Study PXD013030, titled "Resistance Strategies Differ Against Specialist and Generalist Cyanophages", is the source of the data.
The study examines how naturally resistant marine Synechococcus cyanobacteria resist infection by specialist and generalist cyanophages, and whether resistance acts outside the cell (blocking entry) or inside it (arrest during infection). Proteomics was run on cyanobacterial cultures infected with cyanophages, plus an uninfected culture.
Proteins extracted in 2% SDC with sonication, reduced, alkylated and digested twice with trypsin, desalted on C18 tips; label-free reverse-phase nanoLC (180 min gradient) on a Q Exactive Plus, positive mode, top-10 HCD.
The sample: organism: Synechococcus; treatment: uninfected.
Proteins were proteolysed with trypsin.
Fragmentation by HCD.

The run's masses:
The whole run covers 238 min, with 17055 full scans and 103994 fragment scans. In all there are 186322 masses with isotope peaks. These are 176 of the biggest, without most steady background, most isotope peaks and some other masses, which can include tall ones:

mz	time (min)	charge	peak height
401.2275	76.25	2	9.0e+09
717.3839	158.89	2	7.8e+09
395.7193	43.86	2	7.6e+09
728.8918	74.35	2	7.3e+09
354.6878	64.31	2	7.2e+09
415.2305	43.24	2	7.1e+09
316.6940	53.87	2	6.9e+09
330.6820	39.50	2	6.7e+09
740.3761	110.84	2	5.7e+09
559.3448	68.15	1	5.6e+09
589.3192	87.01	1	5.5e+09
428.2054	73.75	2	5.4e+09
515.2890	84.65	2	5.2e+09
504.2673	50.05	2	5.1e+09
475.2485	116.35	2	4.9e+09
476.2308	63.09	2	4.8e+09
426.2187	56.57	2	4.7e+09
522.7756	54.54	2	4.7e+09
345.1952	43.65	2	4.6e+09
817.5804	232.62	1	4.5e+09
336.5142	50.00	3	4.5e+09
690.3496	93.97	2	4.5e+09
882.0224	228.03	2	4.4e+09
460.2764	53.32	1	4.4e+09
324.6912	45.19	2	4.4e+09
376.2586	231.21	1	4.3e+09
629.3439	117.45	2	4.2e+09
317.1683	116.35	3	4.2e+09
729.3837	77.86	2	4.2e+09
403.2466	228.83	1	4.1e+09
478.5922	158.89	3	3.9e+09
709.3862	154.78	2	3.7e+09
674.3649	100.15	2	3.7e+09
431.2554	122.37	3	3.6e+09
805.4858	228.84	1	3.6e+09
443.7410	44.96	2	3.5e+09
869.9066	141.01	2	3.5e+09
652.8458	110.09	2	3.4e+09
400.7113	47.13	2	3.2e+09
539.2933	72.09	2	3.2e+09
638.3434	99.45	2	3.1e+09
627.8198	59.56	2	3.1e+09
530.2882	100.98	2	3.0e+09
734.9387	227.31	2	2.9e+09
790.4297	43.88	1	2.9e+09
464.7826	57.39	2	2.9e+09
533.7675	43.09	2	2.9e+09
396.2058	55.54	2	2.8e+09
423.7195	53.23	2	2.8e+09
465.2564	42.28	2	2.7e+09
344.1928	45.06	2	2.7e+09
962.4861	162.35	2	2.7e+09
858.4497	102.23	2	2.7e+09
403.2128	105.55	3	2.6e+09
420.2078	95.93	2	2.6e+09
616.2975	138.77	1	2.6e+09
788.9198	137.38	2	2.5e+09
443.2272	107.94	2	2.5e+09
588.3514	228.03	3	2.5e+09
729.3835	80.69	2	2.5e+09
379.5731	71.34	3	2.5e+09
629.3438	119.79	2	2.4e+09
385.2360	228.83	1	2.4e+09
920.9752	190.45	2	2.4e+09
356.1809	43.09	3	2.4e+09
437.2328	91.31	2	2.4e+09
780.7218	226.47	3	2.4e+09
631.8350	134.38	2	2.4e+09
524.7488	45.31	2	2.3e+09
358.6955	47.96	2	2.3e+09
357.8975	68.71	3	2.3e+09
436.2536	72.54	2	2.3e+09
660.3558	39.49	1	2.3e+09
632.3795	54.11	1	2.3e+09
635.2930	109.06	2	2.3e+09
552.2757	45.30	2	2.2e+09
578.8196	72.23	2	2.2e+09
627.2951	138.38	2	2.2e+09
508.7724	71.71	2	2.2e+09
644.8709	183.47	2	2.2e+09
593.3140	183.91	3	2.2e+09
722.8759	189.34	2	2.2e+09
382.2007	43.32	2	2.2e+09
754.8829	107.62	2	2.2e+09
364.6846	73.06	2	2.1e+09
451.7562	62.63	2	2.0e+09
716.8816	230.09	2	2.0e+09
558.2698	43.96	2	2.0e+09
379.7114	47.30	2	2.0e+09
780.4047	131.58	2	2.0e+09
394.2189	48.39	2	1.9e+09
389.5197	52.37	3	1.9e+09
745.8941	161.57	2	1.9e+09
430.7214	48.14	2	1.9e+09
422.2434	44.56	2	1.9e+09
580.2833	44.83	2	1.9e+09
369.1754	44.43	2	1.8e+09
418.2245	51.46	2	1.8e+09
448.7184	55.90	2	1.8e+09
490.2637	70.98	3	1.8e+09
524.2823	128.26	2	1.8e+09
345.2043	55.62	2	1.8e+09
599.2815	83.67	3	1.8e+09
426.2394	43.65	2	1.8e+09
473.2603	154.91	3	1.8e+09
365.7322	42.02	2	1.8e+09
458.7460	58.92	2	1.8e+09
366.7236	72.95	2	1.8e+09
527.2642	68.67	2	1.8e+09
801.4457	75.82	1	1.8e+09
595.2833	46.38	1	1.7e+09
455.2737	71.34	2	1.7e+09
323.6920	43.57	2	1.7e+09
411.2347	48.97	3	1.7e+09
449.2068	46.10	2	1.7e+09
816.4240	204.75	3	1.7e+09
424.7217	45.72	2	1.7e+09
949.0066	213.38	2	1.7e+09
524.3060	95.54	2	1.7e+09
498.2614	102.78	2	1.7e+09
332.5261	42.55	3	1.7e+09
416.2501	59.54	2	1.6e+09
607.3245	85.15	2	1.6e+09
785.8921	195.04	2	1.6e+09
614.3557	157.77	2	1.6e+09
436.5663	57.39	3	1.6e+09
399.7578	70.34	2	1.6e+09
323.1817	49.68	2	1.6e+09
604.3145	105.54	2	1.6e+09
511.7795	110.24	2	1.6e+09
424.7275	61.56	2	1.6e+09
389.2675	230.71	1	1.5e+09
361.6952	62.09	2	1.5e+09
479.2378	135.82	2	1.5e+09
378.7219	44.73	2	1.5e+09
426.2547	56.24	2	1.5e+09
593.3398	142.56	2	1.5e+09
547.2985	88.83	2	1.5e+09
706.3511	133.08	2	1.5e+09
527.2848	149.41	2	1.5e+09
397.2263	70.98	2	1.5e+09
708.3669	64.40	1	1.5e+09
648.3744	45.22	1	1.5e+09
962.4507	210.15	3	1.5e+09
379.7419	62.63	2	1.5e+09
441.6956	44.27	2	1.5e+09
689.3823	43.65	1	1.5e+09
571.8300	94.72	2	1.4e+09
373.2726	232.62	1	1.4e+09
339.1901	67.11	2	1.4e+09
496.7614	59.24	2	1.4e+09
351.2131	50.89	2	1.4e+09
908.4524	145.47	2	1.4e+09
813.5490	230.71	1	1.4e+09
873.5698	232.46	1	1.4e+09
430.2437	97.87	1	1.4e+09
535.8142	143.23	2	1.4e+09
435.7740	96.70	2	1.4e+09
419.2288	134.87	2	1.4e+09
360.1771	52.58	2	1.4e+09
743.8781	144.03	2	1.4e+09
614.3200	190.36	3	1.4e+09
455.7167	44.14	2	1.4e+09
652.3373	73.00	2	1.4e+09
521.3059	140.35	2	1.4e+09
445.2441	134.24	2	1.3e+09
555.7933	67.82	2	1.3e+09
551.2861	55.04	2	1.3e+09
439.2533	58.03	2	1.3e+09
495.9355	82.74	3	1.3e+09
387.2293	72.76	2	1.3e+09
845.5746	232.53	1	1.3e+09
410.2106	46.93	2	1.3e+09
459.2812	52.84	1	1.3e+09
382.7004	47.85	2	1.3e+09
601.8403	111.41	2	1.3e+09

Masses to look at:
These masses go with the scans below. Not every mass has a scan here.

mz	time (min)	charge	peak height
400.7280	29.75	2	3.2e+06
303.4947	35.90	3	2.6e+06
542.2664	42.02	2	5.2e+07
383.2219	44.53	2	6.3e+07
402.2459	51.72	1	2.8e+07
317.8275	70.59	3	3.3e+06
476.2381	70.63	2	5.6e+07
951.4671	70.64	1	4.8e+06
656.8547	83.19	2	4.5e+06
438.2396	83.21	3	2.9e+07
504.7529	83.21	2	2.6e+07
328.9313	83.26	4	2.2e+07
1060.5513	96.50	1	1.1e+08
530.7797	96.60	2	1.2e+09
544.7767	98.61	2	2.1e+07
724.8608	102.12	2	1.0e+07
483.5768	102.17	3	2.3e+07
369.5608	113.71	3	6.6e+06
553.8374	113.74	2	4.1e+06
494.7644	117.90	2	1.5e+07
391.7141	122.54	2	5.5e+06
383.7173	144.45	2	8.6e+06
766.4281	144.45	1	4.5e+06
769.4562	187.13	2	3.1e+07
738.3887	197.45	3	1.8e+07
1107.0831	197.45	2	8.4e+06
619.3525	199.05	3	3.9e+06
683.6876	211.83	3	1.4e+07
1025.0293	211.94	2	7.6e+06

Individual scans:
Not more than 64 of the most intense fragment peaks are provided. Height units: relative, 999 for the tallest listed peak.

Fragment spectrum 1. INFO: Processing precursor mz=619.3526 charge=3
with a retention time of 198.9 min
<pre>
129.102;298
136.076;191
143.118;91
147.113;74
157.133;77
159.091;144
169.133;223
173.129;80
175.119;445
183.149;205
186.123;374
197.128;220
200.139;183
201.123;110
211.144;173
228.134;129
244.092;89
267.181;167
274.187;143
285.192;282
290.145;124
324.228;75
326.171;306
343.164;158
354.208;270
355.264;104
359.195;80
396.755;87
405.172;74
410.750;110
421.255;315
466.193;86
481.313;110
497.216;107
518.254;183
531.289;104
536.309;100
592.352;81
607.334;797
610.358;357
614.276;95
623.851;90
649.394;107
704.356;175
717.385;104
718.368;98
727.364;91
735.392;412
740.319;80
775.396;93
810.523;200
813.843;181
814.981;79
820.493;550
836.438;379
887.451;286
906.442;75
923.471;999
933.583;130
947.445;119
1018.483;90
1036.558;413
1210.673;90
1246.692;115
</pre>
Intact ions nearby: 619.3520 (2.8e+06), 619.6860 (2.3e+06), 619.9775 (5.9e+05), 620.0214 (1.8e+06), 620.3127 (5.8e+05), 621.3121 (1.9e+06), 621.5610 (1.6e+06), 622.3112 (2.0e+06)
Peptide call: GKVPVEPLLSTQWFVR - almost certain, 99%
Fragment ions:
175.119  y1 +R
274.187  y2 +V
421.255  y3 +F
607.334  y4 +W
735.392  y5 +Q
836.438  y6 +T
923.471  y7 +S
1036.558  y8 +L
1246.692  y10 +PL
623.851  y10(2+)
186.123  b2 +GK
285.192  b3 +V
481.313  b5 +PV
610.358  b6 +E
354.208  b7(2+) +P
820.493  b8 +L
410.750  b8(2+)
933.583  b9 +L
718.368  y5-NH3
906.442  y7-NH3
267.181  b3-H2O
169.133  int(VP-CO)
173.129  int(LS-CO)
183.149  int(PL-CO)
197.128  int(VP)
201.123  int(LS)
211.144  int(PL)
324.228  int(PLL)
326.171  int(PVE)
536.309  int(PVEPL)
649.394  int(PVEPLL)
159.091  imm(W)

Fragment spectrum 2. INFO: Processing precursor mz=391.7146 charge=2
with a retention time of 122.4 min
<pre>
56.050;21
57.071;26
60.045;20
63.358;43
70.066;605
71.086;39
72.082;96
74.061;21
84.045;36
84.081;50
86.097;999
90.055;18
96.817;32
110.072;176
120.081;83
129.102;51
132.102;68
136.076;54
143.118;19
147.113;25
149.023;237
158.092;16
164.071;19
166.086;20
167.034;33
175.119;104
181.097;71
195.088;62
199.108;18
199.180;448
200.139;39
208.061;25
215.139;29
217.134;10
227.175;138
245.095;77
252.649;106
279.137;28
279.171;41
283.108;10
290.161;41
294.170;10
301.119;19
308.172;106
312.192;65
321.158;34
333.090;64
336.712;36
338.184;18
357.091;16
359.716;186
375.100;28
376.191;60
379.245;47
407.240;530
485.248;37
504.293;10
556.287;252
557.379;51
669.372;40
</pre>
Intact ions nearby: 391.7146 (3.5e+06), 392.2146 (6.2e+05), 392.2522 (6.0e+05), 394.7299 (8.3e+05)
Peptide call: HGLVPM[Oxidation]L - highly likely, 95%
Fragment ions:
132.102  y1 +L
279.137  y2 +M[Oxidation]
376.191  y3 +P
195.088  b2 +HG
308.172  b3 +L
407.240  b4 +V
504.293  b5 +P
252.649  b5(2+)
215.139  y2-CH4SO
312.192  y3-CH4SO
290.161  b3-H2O
379.245  a4
359.716  precursor-CH4SO(2+)
245.095  int(PM[Oxidation])
70.066  imm(P)
72.082  imm(V)
86.097  imm(L/I)
110.072  imm(H)

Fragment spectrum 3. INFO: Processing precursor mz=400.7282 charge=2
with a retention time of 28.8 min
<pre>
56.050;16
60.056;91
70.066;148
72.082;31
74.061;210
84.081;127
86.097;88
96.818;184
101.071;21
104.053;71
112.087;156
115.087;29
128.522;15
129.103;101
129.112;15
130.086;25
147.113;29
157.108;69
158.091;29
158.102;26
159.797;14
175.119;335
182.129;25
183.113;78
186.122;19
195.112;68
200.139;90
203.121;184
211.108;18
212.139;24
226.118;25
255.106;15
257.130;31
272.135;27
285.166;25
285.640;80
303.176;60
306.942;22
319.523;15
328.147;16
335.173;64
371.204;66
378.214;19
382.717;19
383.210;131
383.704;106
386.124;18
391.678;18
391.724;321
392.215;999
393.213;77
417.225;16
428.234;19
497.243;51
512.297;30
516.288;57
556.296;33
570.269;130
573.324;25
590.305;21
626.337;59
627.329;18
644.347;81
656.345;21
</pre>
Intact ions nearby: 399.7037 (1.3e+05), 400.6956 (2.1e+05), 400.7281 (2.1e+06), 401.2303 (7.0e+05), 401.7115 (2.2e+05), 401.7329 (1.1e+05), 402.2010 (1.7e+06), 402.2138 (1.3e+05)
Peptide call: RQVGANR - almost certain, 98%
Fragment ions:
175.119  y1 +R
516.288  y5
644.347  y6 +Q
285.166  b2 +RQ
512.297  b5 +VGA
626.337  b6 +N
157.108  y1-H2O
158.091  y1-NH3
272.135  y2-NH3
129.112  a1
391.724  precursor-H2O(2+)
392.215  precursor-NH3(2+)
72.082  imm(V)
101.071  imm(Q)
112.087  imm(R-NH3)

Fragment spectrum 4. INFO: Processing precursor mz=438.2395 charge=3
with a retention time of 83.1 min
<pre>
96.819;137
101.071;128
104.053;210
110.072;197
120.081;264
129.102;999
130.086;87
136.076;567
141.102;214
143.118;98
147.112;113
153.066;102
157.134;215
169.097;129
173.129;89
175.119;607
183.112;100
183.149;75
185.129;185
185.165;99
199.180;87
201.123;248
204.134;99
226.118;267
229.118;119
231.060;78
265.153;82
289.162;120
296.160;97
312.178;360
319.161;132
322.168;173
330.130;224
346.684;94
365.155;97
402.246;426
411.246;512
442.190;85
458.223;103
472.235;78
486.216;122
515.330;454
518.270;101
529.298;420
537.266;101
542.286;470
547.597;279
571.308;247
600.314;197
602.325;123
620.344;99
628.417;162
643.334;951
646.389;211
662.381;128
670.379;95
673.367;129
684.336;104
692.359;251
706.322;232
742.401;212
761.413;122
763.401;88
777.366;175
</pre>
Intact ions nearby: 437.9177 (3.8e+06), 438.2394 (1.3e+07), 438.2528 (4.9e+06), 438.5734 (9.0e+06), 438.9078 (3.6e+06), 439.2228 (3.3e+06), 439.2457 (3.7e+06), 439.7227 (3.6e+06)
Peptide call: IKDDVVTMVHR - almost certain, 99%
Fragment ions:
175.119  y1 +R
312.178  y2 +H
411.246  y3 +V
542.286  y4 +M
643.334  y5 +T
322.168  y5(2+)
742.401  y6 +V
600.314  y10(2+)
472.235  b4
571.308  b5 +V
670.379  b6 +V
330.130  int(DDV)
458.223  int(KDDV)
104.053  imm(M)
110.072  imm(H)

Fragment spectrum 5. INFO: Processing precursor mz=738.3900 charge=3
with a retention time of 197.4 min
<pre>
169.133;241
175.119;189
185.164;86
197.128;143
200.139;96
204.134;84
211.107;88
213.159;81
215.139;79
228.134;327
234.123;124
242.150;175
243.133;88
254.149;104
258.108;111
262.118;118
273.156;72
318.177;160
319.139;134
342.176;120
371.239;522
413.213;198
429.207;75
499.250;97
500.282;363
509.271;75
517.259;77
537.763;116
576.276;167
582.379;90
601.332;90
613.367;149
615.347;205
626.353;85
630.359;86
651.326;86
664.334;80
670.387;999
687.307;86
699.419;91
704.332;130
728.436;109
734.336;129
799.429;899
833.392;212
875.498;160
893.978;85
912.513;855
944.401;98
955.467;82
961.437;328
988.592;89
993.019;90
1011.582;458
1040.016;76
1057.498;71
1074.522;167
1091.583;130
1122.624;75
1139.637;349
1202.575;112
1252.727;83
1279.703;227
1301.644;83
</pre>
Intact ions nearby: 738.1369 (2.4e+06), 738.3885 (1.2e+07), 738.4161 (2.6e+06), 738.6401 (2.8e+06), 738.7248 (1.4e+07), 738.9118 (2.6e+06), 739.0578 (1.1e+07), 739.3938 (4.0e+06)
Peptide call: VQNAYGAEQIQVLEGLEPVR - almost certain, 99%
Fragment ions:
175.119  y1 +R
371.239  y3 +PV
500.282  y4 +E
613.367  y5 +L
670.387  y6 +G
799.429  y7 +E
912.513  y8 +L
1011.582  y9 +V
1139.637  y10 +Q
1252.727  y11 +I
228.134  b2 +VQ
342.176  b3 +N
413.213  b4 +A
576.276  b5 +Y
704.332  b7 +GA
961.437  b9 +EQ
1074.522  b10 +I
1202.575  b11 +Q
1301.644  b12 +V
1122.624  y10-NH3
211.107  b2-NH3
687.307  b7-NH3
944.401  b9-NH3
1057.498  b10-NH3
200.139  a2
169.133  int(PV-CO)
185.164  int(VL-CO)
197.128  int(PV)
213.159  int(VL)
215.139  int(LE-CO)
242.150  int(QI)
243.133  int(LE)
258.108  int(EQ)
499.250  int(EQIQ)

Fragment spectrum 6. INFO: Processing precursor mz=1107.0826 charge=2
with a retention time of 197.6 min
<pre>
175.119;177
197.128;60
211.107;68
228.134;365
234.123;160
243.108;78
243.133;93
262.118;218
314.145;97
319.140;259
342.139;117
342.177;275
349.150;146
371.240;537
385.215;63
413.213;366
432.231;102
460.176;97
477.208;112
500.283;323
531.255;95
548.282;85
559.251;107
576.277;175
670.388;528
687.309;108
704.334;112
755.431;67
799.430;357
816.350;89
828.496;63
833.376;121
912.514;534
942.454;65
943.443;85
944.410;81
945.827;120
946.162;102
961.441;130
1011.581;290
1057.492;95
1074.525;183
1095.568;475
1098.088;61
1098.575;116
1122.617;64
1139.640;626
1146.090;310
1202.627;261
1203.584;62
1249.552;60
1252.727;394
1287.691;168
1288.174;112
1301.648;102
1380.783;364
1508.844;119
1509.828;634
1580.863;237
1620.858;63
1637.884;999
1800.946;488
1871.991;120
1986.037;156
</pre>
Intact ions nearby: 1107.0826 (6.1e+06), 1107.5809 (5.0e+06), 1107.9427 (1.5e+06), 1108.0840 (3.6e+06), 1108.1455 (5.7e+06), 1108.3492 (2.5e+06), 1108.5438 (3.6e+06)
Same neutral mass as scan 5, in a different charge state and at about the same time. Recurring here: scan 5's y3, y4, y6, y7, y8, y9, y10 and y11.
Peptide call: VQNAYGAEQIQVLEGLEPVR - almost certain, 99%
Fragment ions:
175.119  y1 +R
371.240  y3 +PV
500.283  y4 +E
670.388  y6 +GL
799.430  y7 +E
912.514  y8 +L
1011.581  y9 +V
1139.640  y10 +Q
1252.727  y11 +I
1380.783  y12 +Q
1509.828  y13 +E
1580.863  y14 +A
1637.884  y15 +G
1800.946  y16 +Y
1871.991  y17 +A
1986.037  y18 +N
228.134  b2 +VQ
342.177  b3 +N
413.213  b4 +A
576.277  b5 +Y
704.334  b7 +GA
833.376  b8 +E
961.441  b9 +Q
1074.525  b10 +I
1301.648  b12 +QV
1122.617  y10-NH3
1620.858  y15-NH3
211.107  b2-NH3
559.251  b5-NH3
687.309  b7-NH3
816.350  b8-NH3
944.410  b9-NH3
1057.492  b10-NH3
548.282  a5
1098.575  precursor-NH3(2+)
197.128  int(PV)
243.108  int(QN)
243.133  int(LE)
314.145  int(QNA)
349.150  int(NAY)
477.208  int(QNAY)

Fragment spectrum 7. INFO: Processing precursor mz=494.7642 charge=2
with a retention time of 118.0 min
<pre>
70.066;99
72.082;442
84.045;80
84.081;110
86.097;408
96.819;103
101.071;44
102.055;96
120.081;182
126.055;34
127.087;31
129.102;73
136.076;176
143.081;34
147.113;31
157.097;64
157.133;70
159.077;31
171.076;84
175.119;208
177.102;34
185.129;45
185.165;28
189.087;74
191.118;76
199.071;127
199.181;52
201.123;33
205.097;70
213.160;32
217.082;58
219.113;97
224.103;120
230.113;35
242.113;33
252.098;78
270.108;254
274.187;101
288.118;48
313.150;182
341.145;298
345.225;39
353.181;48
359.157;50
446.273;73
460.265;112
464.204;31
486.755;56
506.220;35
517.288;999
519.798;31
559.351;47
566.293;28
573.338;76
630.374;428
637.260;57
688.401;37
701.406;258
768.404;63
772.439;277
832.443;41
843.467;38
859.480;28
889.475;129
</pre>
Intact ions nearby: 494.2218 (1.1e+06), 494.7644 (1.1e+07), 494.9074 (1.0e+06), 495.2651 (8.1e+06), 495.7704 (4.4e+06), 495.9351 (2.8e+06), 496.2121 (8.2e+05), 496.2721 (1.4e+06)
Peptide call: ESAALGWVR - almost certain, 99%
Fragment ions:
175.119  y1 +R
274.187  y2 +V
460.265  y3 +W
517.288  y4 +G
630.374  y5 +L
701.406  y6 +A
772.439  y7 +A
859.480  y8 +S
217.082  b2 +ES
288.118  b3 +A
359.157  b4 +A
199.071  b2-H2O
270.108  b3-H2O
341.145  b4-H2O
102.055  a1
189.087  a2
143.081  int(AA)
157.133  int(AL-CO)
159.077  int(SA)
185.129  int(AL)
230.113  int(SAA)
72.082  imm(V)
84.045  imm(E-H2O)
86.097  imm(L/I)

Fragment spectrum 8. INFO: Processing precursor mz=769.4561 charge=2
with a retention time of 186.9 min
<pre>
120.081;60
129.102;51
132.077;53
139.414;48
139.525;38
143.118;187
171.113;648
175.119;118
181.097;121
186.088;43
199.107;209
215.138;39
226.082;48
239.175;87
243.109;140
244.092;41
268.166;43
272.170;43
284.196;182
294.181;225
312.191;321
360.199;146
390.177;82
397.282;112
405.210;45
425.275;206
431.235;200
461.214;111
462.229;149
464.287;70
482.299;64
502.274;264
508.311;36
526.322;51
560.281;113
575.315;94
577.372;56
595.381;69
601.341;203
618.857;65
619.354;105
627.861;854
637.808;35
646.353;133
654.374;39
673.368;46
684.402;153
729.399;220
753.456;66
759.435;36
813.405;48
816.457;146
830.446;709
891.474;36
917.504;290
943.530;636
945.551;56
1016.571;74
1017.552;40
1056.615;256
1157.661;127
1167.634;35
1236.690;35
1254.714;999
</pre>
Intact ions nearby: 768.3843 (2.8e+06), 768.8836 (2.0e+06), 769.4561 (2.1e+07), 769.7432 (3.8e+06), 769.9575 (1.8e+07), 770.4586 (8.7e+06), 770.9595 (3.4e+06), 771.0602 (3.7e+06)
Peptide call: AVIPTIITQVAAGQR - almost certain, 99%
Fragment ions:
175.119  y1 +R
360.199  y3 +GQ
431.235  y4 +A
502.274  y5 +A
601.341  y6 +V
729.399  y7 +Q
830.446  y8 +T
943.530  y9 +I
1056.615  y10 +I
1157.661  y11 +T
1254.714  y12 +P
627.861  y12(2+)
684.402  y13(2+) +I
171.113  b2 +AV
284.196  b3 +I
482.299  b5 +PT
595.381  b6 +I
618.857  y12-H2O(2+)
619.354  y12-NH3(2+)
464.287  b5-H2O
577.372  b6-H2O
143.118  a2
181.097  int(PT-H2O)
186.088  int(GQ)
199.107  int(PT)
215.138  int(TI)
294.181  int(IPT-H2O)
312.191  int(IPT)
425.275  int(IPTI)
526.322  int(PTIIT)

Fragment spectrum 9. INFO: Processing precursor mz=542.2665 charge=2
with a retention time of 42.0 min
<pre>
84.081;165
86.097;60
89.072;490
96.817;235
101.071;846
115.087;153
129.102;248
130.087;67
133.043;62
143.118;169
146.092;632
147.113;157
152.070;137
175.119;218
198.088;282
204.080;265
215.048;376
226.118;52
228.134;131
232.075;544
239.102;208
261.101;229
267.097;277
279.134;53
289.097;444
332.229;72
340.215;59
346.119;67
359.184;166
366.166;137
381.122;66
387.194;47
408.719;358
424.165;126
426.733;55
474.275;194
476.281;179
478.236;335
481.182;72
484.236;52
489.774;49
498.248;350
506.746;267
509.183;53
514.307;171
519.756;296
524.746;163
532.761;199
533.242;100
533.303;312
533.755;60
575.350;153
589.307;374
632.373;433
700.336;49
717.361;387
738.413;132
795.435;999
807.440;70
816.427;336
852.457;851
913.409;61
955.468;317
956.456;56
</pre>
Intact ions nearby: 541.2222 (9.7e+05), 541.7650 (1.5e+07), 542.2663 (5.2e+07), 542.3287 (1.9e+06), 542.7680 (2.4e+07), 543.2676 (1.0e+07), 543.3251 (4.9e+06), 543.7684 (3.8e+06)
Peptide call: AC[Carbamidomethyl]GYVSNK[Carbamidomethyl]K - more likely than not, 70%; other - less likely, 30%
Fragment ions:
147.113  y1 +K
332.229  y2 +K[Carbamidomethyl]
533.303  y4 +SN
632.373  y5 +V
795.435  y6 +Y
852.457  y7 +G
426.733  y7(2+)
506.746  y8(2+) +C[Carbamidomethyl]
232.075  b2 +AC[Carbamidomethyl]
289.097  b3 +G
129.102  y1-H2O
130.087  y1-NH3
204.080  a2
261.101  a3
533.755  precursor-NH3(2+)
381.122  int(C[Carbamidomethyl]GY)
84.081  imm(K-NH3)
133.043  imm(C(cam))

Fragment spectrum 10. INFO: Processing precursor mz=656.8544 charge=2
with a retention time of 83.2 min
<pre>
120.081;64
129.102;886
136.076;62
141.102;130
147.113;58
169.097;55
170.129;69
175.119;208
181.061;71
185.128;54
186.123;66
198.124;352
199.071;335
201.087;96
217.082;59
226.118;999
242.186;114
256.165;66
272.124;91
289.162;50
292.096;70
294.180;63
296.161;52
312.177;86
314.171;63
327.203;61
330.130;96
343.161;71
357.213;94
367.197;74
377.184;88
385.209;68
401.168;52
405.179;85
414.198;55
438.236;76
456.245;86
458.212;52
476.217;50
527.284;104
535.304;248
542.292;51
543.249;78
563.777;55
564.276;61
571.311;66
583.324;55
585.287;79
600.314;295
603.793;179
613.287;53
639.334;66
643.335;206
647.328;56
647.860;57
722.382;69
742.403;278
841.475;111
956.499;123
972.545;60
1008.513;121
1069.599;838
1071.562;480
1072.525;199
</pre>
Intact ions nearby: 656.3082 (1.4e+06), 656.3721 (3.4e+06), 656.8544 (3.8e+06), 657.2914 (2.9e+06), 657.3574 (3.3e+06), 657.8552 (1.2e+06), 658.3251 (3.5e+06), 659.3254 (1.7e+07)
The same neutral mass as scan 4, in a different charge state and at about the same time. Shared peaks include that scan's b5, y1, y2, y4, y5, y6 and y10(2+).
Peptide call: IKDDVVTMVHR - almost certain, 99%
Fragment ions:
175.119  y1 +R
312.177  y2 +H
542.292  y4 +MV
643.335  y5 +T
742.403  y6 +V
841.475  y7 +V
956.499  y8 +D
600.314  y10(2+) +KD
242.186  b2 +IK
357.213  b3 +D
571.311  b5 +DV

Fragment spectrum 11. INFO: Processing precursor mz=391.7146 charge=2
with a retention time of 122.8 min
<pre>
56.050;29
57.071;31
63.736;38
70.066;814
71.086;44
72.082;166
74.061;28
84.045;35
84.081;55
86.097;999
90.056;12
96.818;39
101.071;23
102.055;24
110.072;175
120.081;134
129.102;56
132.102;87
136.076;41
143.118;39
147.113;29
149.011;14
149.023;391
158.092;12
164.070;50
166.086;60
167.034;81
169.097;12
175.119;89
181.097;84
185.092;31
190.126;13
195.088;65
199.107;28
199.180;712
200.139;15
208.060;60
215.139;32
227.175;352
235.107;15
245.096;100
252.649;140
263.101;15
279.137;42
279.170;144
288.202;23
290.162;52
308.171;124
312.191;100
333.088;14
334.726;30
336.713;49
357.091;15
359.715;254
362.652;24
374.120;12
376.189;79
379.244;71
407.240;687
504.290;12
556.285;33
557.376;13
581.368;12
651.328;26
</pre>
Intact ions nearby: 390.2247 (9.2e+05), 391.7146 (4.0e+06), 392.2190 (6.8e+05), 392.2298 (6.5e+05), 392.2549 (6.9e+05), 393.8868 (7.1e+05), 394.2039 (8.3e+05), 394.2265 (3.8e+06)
The same precursor as scan 2 and at about the same time. Recurring here: that scan's b2, b3, b4, b5, b5(2+), y1, y2 and y3.
Peptide call: HGLVPM[Oxidation]L - highly likely, 95%
Fragment ions:
132.102  y1 +L
279.137  y2 +M[Oxidation]
376.189  y3 +P
195.088  b2 +HG
308.171  b3 +L
407.240  b4 +V
504.290  b5 +P
252.649  b5(2+)
651.328  b6 +M[Oxidation]
215.139  y2-CH4SO
312.191  y3-CH4SO
581.368  y6-CH4SO
290.162  b3-H2O
379.244  a4
359.715  precursor-CH4SO(2+)
245.096  int(PM[Oxidation])
70.066  imm(P)
72.082  imm(V)
86.097  imm(L/I)
110.072  imm(H)

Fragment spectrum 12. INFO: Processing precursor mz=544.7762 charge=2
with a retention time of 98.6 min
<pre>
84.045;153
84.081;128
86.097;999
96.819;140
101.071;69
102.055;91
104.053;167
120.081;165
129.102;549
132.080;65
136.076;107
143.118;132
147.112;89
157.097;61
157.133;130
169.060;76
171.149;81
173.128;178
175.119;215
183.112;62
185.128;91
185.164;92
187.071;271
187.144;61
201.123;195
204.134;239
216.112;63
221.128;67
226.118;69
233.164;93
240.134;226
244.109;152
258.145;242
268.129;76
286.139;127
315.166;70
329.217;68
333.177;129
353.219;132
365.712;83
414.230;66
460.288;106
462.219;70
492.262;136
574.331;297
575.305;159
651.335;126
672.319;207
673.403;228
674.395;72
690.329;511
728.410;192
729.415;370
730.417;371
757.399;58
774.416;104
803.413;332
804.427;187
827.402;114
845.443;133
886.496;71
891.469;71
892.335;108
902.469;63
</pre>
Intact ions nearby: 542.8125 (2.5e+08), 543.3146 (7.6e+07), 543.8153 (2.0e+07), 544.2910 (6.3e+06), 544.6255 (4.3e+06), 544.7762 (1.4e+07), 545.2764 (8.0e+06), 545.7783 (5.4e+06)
Peptide call: EGVIS[Formyl]LEEGK - highly likely, 90%
Fragment ions:
147.112  y1 +K
204.134  y2 +G
333.177  y3 +E
462.219  y4 +E
575.305  y5 +L
690.329  y6 +S[Formyl]
803.413  y7 +I
187.071  b2 +EG
286.139  b3 +V
129.102  y1-H2O
315.166  y3-H2O
672.319  y6-H2O
169.060  b2-H2O
268.129  b3-H2O
102.055  a1
258.145  a3
84.045  imm(E-H2O)
84.081  imm(K-NH3)
86.097  imm(L/I)

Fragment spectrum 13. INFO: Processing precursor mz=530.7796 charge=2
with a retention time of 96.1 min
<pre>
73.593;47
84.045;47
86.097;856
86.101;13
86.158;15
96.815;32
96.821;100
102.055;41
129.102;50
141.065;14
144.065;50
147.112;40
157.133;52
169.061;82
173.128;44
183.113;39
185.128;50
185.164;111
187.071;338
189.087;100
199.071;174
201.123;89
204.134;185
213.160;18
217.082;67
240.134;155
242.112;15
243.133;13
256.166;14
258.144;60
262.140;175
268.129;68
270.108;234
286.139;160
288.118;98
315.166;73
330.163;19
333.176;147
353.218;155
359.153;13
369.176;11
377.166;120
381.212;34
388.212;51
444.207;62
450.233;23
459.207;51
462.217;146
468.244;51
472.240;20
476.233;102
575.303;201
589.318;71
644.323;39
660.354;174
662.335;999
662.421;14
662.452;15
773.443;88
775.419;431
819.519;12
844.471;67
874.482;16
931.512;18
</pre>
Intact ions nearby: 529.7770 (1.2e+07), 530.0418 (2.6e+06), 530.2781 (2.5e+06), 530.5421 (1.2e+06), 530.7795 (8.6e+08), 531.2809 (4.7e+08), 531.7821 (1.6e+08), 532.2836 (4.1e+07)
Relative to scan 12, this peptide measures about 27.99 Da lighter. Recurring here: scan 12's b2, b3, y1, y2, y3, y4 and y5. Shifted by that mass: that scan's y6 to 662.335, y7 to 775.419.
Peptide call: EGVISLEEGK - almost certain, 99%
Fragment ions:
147.112  y1 +K
204.134  y2 +G
333.176  y3 +E
462.217  y4 +E
575.303  y5 +L
662.335  y6 +S
775.419  y7 +I
388.212  y7(2+)
874.482  y8 +V
931.512  y9 +G
187.071  b2 +EG
286.139  b3 +V
129.102  y1-H2O
315.166  y3-H2O
444.207  y4-H2O
644.323  y6-H2O
169.061  b2-H2O
268.129  b3-H2O
381.212  b4-H2O
468.244  b5-H2O
102.055  a1
258.144  a3
173.128  int(IS-CO)
183.113  int(IS-H2O)
185.164  int(VI-CO)
201.123  int(IS)
213.160  int(VI)
243.133  int(LE)
330.163  int(SLE)
459.207  int(SLEE)
84.045  imm(E-H2O)
86.097  imm(L/I)

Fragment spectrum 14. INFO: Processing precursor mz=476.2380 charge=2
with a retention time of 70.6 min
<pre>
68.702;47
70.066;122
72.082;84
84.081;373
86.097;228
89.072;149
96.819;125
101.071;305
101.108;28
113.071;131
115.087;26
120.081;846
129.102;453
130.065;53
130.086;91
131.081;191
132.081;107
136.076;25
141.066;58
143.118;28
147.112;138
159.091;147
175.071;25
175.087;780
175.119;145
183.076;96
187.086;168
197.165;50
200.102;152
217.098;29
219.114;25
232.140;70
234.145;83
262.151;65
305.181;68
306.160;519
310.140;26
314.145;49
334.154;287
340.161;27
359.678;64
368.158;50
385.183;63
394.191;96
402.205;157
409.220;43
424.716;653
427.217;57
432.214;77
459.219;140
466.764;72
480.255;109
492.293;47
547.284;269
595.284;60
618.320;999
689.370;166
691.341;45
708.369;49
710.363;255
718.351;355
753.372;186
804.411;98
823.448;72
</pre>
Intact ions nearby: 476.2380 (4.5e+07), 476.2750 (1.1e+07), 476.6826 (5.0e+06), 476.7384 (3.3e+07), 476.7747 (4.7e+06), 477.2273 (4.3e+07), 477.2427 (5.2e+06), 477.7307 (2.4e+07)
Peptide call: FWAAGNASK - almost certain, 99%
Fragment ions:
147.112  y1 +K
234.145  y2 +S
305.181  y3 +A
547.284  y6 +AGN
618.320  y7 +A
334.154  b2 +FW
129.102  y1-H2O
130.086  y1-NH3
459.219  y5-NH3
394.191  y8-NH3(2+)
306.160  a2
200.102  int(AAG)
314.145  int(AAGN)
84.081  imm(K-NH3)
101.108  imm(K)
120.081  imm(F)
159.091  imm(W)

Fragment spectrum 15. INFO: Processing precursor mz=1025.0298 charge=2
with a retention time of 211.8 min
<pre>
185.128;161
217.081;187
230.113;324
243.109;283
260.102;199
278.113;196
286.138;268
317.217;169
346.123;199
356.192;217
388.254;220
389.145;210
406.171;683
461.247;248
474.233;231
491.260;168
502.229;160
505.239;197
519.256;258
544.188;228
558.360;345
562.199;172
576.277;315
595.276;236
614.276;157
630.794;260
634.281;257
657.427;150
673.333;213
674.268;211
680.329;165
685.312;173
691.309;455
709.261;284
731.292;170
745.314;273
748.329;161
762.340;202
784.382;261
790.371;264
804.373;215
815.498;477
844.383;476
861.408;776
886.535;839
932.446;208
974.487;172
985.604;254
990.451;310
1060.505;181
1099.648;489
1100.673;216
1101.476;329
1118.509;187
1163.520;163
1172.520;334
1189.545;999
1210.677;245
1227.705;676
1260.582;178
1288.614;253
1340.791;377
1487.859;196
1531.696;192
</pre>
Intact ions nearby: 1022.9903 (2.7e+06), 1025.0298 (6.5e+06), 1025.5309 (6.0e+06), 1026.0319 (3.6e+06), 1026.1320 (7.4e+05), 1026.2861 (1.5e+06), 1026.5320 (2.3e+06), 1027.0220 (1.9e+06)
Peptide call: SESEEFIQNVAGTVGLAAVK - almost certain, 98%
Fragment ions:
317.217  y3 +AVK
388.254  y4 +A
558.360  y6 +GL
657.427  y7 +V
815.498  y9 +GT
886.535  y10 +A
985.604  y11 +V
1099.648  y12 +N
1227.705  y13 +Q
1340.791  y14 +I
1487.859  y15 +F
217.081  b2 +SE
562.199  b5 +SEE
709.261  b6 +F
1163.520  b10
1210.677  y13-NH3
544.188  b5-H2O
1531.696  b15-NH3
230.113  int(AGT)
346.123  int(ESE)
356.192  int(IQN)

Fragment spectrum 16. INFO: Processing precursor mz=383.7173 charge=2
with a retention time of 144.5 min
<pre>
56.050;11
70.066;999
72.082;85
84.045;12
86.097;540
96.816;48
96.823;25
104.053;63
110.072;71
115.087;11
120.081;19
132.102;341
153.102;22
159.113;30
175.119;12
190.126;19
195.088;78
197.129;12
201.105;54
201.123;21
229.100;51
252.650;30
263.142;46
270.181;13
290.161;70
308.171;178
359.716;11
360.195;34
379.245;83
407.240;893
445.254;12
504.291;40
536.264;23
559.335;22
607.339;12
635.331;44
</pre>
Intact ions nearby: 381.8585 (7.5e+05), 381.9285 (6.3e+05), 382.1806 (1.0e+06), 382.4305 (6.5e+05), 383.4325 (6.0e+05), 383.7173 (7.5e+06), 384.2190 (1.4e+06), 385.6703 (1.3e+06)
Relative to scan 2, the neutral mass is about 15.99 Da lighter. Shared peaks include scan 2's b2, b3, b4, b5, b5(2+) and y1. Shifted by that mass: scan 2's y2 to 263.142, y3 to 360.195.
Peptide call: HGLVPML - highly likely, 95%
Fragment ions:
132.102  y1 +L
263.142  y2 +M
360.195  y3 +P
195.088  b2 +HG
308.171  b3 +L
407.240  b4 +V
504.291  b5 +P
252.650  b5(2+)
635.331  b6 +M
290.161  b3-H2O
379.245  a4
607.339  a6
197.129  int(VP)
201.105  int(PM-CO)
229.100  int(PM)
270.181  int(GLV)
70.066  imm(P)
72.082  imm(V)
86.097  imm(L/I)
104.053  imm(M)
110.072  imm(H)

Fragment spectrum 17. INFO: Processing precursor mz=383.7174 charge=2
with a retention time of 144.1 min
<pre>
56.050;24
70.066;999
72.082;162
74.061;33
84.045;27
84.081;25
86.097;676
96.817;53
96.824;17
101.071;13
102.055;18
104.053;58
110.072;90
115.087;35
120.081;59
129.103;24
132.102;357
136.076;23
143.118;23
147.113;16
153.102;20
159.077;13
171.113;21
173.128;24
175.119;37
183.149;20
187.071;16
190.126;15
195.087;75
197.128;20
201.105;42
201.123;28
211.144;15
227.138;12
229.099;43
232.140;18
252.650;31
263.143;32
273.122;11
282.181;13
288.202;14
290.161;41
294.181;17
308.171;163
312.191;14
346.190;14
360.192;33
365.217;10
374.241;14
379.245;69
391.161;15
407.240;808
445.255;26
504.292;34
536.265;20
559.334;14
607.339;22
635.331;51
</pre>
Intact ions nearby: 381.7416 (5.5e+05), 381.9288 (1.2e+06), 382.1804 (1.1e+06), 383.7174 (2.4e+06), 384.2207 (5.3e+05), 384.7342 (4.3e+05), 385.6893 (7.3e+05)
Same precursor as scan 16 and at about the same time. The peaks in common include scan 16's b3, b4, b5, b5(2+), b6, y1, y2 and y3.
Peptide call: HGLVPML - highly likely, 85%; other - less likely, 15%
Fragment ions:
132.102  y1 +L
263.143  y2 +M
360.192  y3 +P
195.087  b2 +HG
308.171  b3 +L
407.240  b4 +V
504.292  b5 +P
252.650  b5(2+)
635.331  b6 +M
290.161  b3-H2O
379.245  a4
607.339  a6
143.118  int(GL-CO)
171.113  int(GL)
197.128  int(VP)
201.105  int(PM-CO)
229.099  int(PM)
70.066  imm(P)
72.082  imm(V)
86.097  imm(L/I)
104.053  imm(M)
110.072  imm(H)

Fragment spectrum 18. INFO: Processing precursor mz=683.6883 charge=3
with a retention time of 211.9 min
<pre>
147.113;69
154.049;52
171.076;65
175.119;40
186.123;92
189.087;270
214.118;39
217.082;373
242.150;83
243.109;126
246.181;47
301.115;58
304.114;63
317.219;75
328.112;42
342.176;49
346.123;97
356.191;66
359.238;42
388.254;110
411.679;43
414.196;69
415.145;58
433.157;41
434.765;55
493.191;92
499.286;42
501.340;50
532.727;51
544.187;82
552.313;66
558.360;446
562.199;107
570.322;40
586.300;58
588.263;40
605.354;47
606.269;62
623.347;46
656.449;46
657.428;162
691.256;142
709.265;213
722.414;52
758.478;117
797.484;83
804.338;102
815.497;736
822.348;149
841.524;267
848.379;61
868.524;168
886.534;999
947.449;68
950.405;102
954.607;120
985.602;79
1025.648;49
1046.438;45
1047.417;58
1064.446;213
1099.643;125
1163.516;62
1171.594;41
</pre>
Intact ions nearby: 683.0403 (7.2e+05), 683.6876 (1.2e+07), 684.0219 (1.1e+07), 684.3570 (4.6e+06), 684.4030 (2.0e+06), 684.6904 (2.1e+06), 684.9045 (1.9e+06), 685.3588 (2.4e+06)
The same neutral mass as scan 15, at another charge and at about the same time. Shared peaks include scan 15's y3, y4, y6, y7, y9, y10, y11 and y12.
Peptide call: SESEEFIQNVAGTVGLAAVK - almost certain, 99%
Fragment ions:
147.113  y1 +K
246.181  y2 +V
317.219  y3 +A
388.254  y4 +A
501.340  y5 +L
558.360  y6 +G
657.428  y7 +V
758.478  y8 +T
815.497  y9 +G
886.534  y10 +A
985.602  y11 +V
1099.643  y12 +N
217.082  b2 +SE
304.114  b3 +S
433.157  b4 +E
562.199  b5 +E
709.265  b6 +F
822.348  b7 +I
950.405  b8 +Q
1064.446  b9 +N
1163.516  b10 +V
797.484  y9-H2O
868.524  y10-H2O
434.765  y10-H2O(2+)
605.354  y13-H2O(2+)
415.145  b4-H2O
544.187  b5-H2O
691.256  b6-H2O
804.338  b7-H2O
1046.438  b9-H2O
1047.417  b9-NH3
189.087  a2
186.123  int(NV-CO)
214.118  int(NV)
242.150  int(IQ)
243.109  int(QN)
328.112  int(ESE-H2O)
342.176  int(QNV)
346.123  int(ESE)
356.191  int(IQN)
493.191  int(SEEF)

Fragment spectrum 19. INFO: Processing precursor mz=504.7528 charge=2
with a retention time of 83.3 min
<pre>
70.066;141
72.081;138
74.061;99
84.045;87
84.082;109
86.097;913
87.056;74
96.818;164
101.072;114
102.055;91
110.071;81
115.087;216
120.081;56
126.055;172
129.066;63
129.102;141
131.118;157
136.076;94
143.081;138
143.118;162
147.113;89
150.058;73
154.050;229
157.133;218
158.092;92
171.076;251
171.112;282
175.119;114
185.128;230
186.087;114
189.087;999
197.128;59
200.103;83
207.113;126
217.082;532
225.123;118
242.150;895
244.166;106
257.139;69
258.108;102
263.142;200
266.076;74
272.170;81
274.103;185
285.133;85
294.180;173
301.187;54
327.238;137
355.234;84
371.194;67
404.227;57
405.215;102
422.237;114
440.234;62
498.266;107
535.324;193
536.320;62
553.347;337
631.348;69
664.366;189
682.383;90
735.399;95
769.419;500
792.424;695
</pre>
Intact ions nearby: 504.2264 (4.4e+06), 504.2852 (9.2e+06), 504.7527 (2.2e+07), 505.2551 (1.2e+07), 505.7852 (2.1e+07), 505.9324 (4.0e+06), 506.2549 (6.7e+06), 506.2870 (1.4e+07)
Peptide call: SEGAEIQFK - almost certain, 99%
Fragment ions:
147.113  y1 +K
294.180  y2 +F
422.237  y3 +Q
535.324  y4 +I
664.366  y5 +E
735.399  y6 +A
792.424  y7 +G
217.082  b2 +SE
274.103  b3 +G
129.102  y1-H2O
404.227  y3-H2O
405.215  y3-NH3
189.087  a2
258.108  int(EGA)
371.194  int(EIQ)
84.045  imm(E-H2O)
84.082  imm(K-NH3)
86.097  imm(L/I)
101.072  imm(Q)
102.055  imm(E)
120.081  imm(F)

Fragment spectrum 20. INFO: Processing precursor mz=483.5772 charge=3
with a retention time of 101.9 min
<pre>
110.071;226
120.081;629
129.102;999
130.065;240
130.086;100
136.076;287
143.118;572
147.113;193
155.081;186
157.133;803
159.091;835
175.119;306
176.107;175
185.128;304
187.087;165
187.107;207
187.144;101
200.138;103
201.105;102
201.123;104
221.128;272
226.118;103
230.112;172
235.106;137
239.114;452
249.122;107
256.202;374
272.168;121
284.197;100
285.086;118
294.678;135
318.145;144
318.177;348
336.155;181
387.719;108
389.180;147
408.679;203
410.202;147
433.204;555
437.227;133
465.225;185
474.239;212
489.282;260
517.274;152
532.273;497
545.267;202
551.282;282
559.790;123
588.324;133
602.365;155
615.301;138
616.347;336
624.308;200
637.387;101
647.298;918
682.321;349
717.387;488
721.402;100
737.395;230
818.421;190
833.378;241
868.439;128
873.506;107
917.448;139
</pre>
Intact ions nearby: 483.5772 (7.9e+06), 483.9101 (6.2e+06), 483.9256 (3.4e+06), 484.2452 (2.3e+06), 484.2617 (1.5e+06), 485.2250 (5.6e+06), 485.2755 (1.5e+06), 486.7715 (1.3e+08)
Peptide call: VKGPYAWDVDGNK - almost certain, 99%
Fragment ions:
147.113  y1 +K
318.177  y3 +GN
433.204  y4 +D
532.273  y5 +V
647.298  y6 +D
833.378  y7 +W
616.347  b6
917.448  b8 +WD
129.102  y1-H2O
130.086  y1-NH3
408.679  y7-NH3(2+)
318.145  int(GPY)
389.180  int(GPYA)
136.076  imm(Y)
159.091  imm(W)

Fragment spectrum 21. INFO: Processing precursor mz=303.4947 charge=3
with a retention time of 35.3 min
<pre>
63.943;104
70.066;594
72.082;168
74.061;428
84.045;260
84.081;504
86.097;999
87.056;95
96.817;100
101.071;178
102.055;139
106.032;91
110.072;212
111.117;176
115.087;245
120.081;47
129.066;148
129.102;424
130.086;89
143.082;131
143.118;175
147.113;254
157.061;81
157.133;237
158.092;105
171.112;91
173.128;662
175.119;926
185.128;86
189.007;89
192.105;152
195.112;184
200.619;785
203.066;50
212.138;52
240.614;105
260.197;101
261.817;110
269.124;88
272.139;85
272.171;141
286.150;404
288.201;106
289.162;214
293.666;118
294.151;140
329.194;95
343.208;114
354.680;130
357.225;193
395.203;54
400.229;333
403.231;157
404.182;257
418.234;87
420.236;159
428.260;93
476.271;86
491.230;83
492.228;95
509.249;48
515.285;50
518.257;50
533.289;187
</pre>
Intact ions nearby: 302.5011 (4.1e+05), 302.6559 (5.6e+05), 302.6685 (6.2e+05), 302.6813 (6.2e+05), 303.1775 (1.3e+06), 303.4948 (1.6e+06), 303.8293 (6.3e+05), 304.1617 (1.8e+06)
Peptide call: TVHGNPQR - almost certain, 99%
Fragment ions:
175.119  y1 +R
400.229  y3 +PQ
200.619  y3(2+)
286.150  y5(2+) +GN
354.680  y6(2+) +H
395.203  b4
509.249  b5 +N
158.092  y1-NH3
192.105  y3-NH3(2+)
491.230  b5-H2O
74.061  a1
173.128  a2
269.124  int(GNP)
70.066  imm(P)
72.082  imm(V)
84.045  imm(Q-NH3)
87.056  imm(N)
101.071  imm(Q)
110.072  imm(H)

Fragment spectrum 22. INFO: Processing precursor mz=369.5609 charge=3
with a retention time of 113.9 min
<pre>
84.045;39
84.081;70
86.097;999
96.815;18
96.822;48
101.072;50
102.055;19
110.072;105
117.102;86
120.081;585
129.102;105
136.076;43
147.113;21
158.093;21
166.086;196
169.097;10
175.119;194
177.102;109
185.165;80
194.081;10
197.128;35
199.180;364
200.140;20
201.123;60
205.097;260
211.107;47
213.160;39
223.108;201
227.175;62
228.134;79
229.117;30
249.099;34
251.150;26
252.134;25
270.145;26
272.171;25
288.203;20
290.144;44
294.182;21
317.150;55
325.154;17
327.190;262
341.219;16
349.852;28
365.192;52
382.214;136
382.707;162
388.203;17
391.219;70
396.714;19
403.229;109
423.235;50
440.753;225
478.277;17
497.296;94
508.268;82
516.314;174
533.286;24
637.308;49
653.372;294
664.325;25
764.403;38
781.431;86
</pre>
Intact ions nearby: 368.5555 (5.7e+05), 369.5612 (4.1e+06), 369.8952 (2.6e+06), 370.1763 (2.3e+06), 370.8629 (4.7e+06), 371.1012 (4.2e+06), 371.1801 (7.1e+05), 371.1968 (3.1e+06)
Peptide call: LIVQHLIDR - almost certain, 99%
Fragment ions:
175.119  y1 +R
290.144  y2 +D
403.229  y3 +I
516.314  y4 +L
653.372  y5 +H
327.190  y5(2+)
781.431  y6 +Q
391.219  y6(2+)
440.753  y7(2+) +V
497.296  y8(2+) +I
227.175  b2 +LI
158.093  y1-NH3
764.403  y6-NH3
382.214  y6-H2O(2+)
382.707  y6-NH3(2+)
199.180  a2
185.165  int(IV-CO)
200.140  int(VQ-CO)
201.123  int(ID-CO)
213.160  int(IV)
228.134  int(VQ)
229.117  int(ID)
251.150  int(HL)
341.219  int(IVQ)
365.192  int(VQH)
478.277  int(IVQH)
84.045  imm(Q-NH3)
86.097  imm(L/I)
101.072  imm(Q)
110.072  imm(H)

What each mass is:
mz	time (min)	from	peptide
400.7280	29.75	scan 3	RQVGANR
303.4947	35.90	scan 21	TVHGNPQR
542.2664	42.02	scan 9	AC[Carbamidomethyl]GYVSNK[Carbamidomethyl]K (uncertain)
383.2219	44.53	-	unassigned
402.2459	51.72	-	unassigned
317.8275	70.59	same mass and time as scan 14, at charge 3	FWAAGNASK
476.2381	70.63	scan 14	FWAAGNASK
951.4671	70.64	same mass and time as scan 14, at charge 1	FWAAGNASK
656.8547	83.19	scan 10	IKDDVVTMVHR
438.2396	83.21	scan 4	IKDDVVTMVHR
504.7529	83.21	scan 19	SEGAEIQFK
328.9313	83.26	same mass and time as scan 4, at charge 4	IKDDVVTMVHR
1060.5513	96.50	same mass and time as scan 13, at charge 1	EGVISLEEGK
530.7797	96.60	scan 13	EGVISLEEGK
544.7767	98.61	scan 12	EGVIS[Formyl]LEEGK
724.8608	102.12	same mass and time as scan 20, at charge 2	VKGPYAWDVDGNK
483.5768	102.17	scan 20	VKGPYAWDVDGNK
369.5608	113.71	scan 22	LIVQHLIDR
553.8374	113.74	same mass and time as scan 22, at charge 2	LIVQHLIDR
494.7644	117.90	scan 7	ESAALGWVR
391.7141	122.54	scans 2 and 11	HGLVPM[Oxidation]L
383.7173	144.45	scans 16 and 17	HGLVPML
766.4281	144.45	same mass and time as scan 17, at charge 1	HGLVPML
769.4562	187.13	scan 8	AVIPTIITQVAAGQR
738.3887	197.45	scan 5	VQNAYGAEQIQVLEGLEPVR
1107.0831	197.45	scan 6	VQNAYGAEQIQVLEGLEPVR
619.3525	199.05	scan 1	GKVPVEPLLSTQWFVR
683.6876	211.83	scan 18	SESEEFIQNVAGTVGLAAVK
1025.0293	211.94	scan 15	SESEEFIQNVAGTVGLAAVK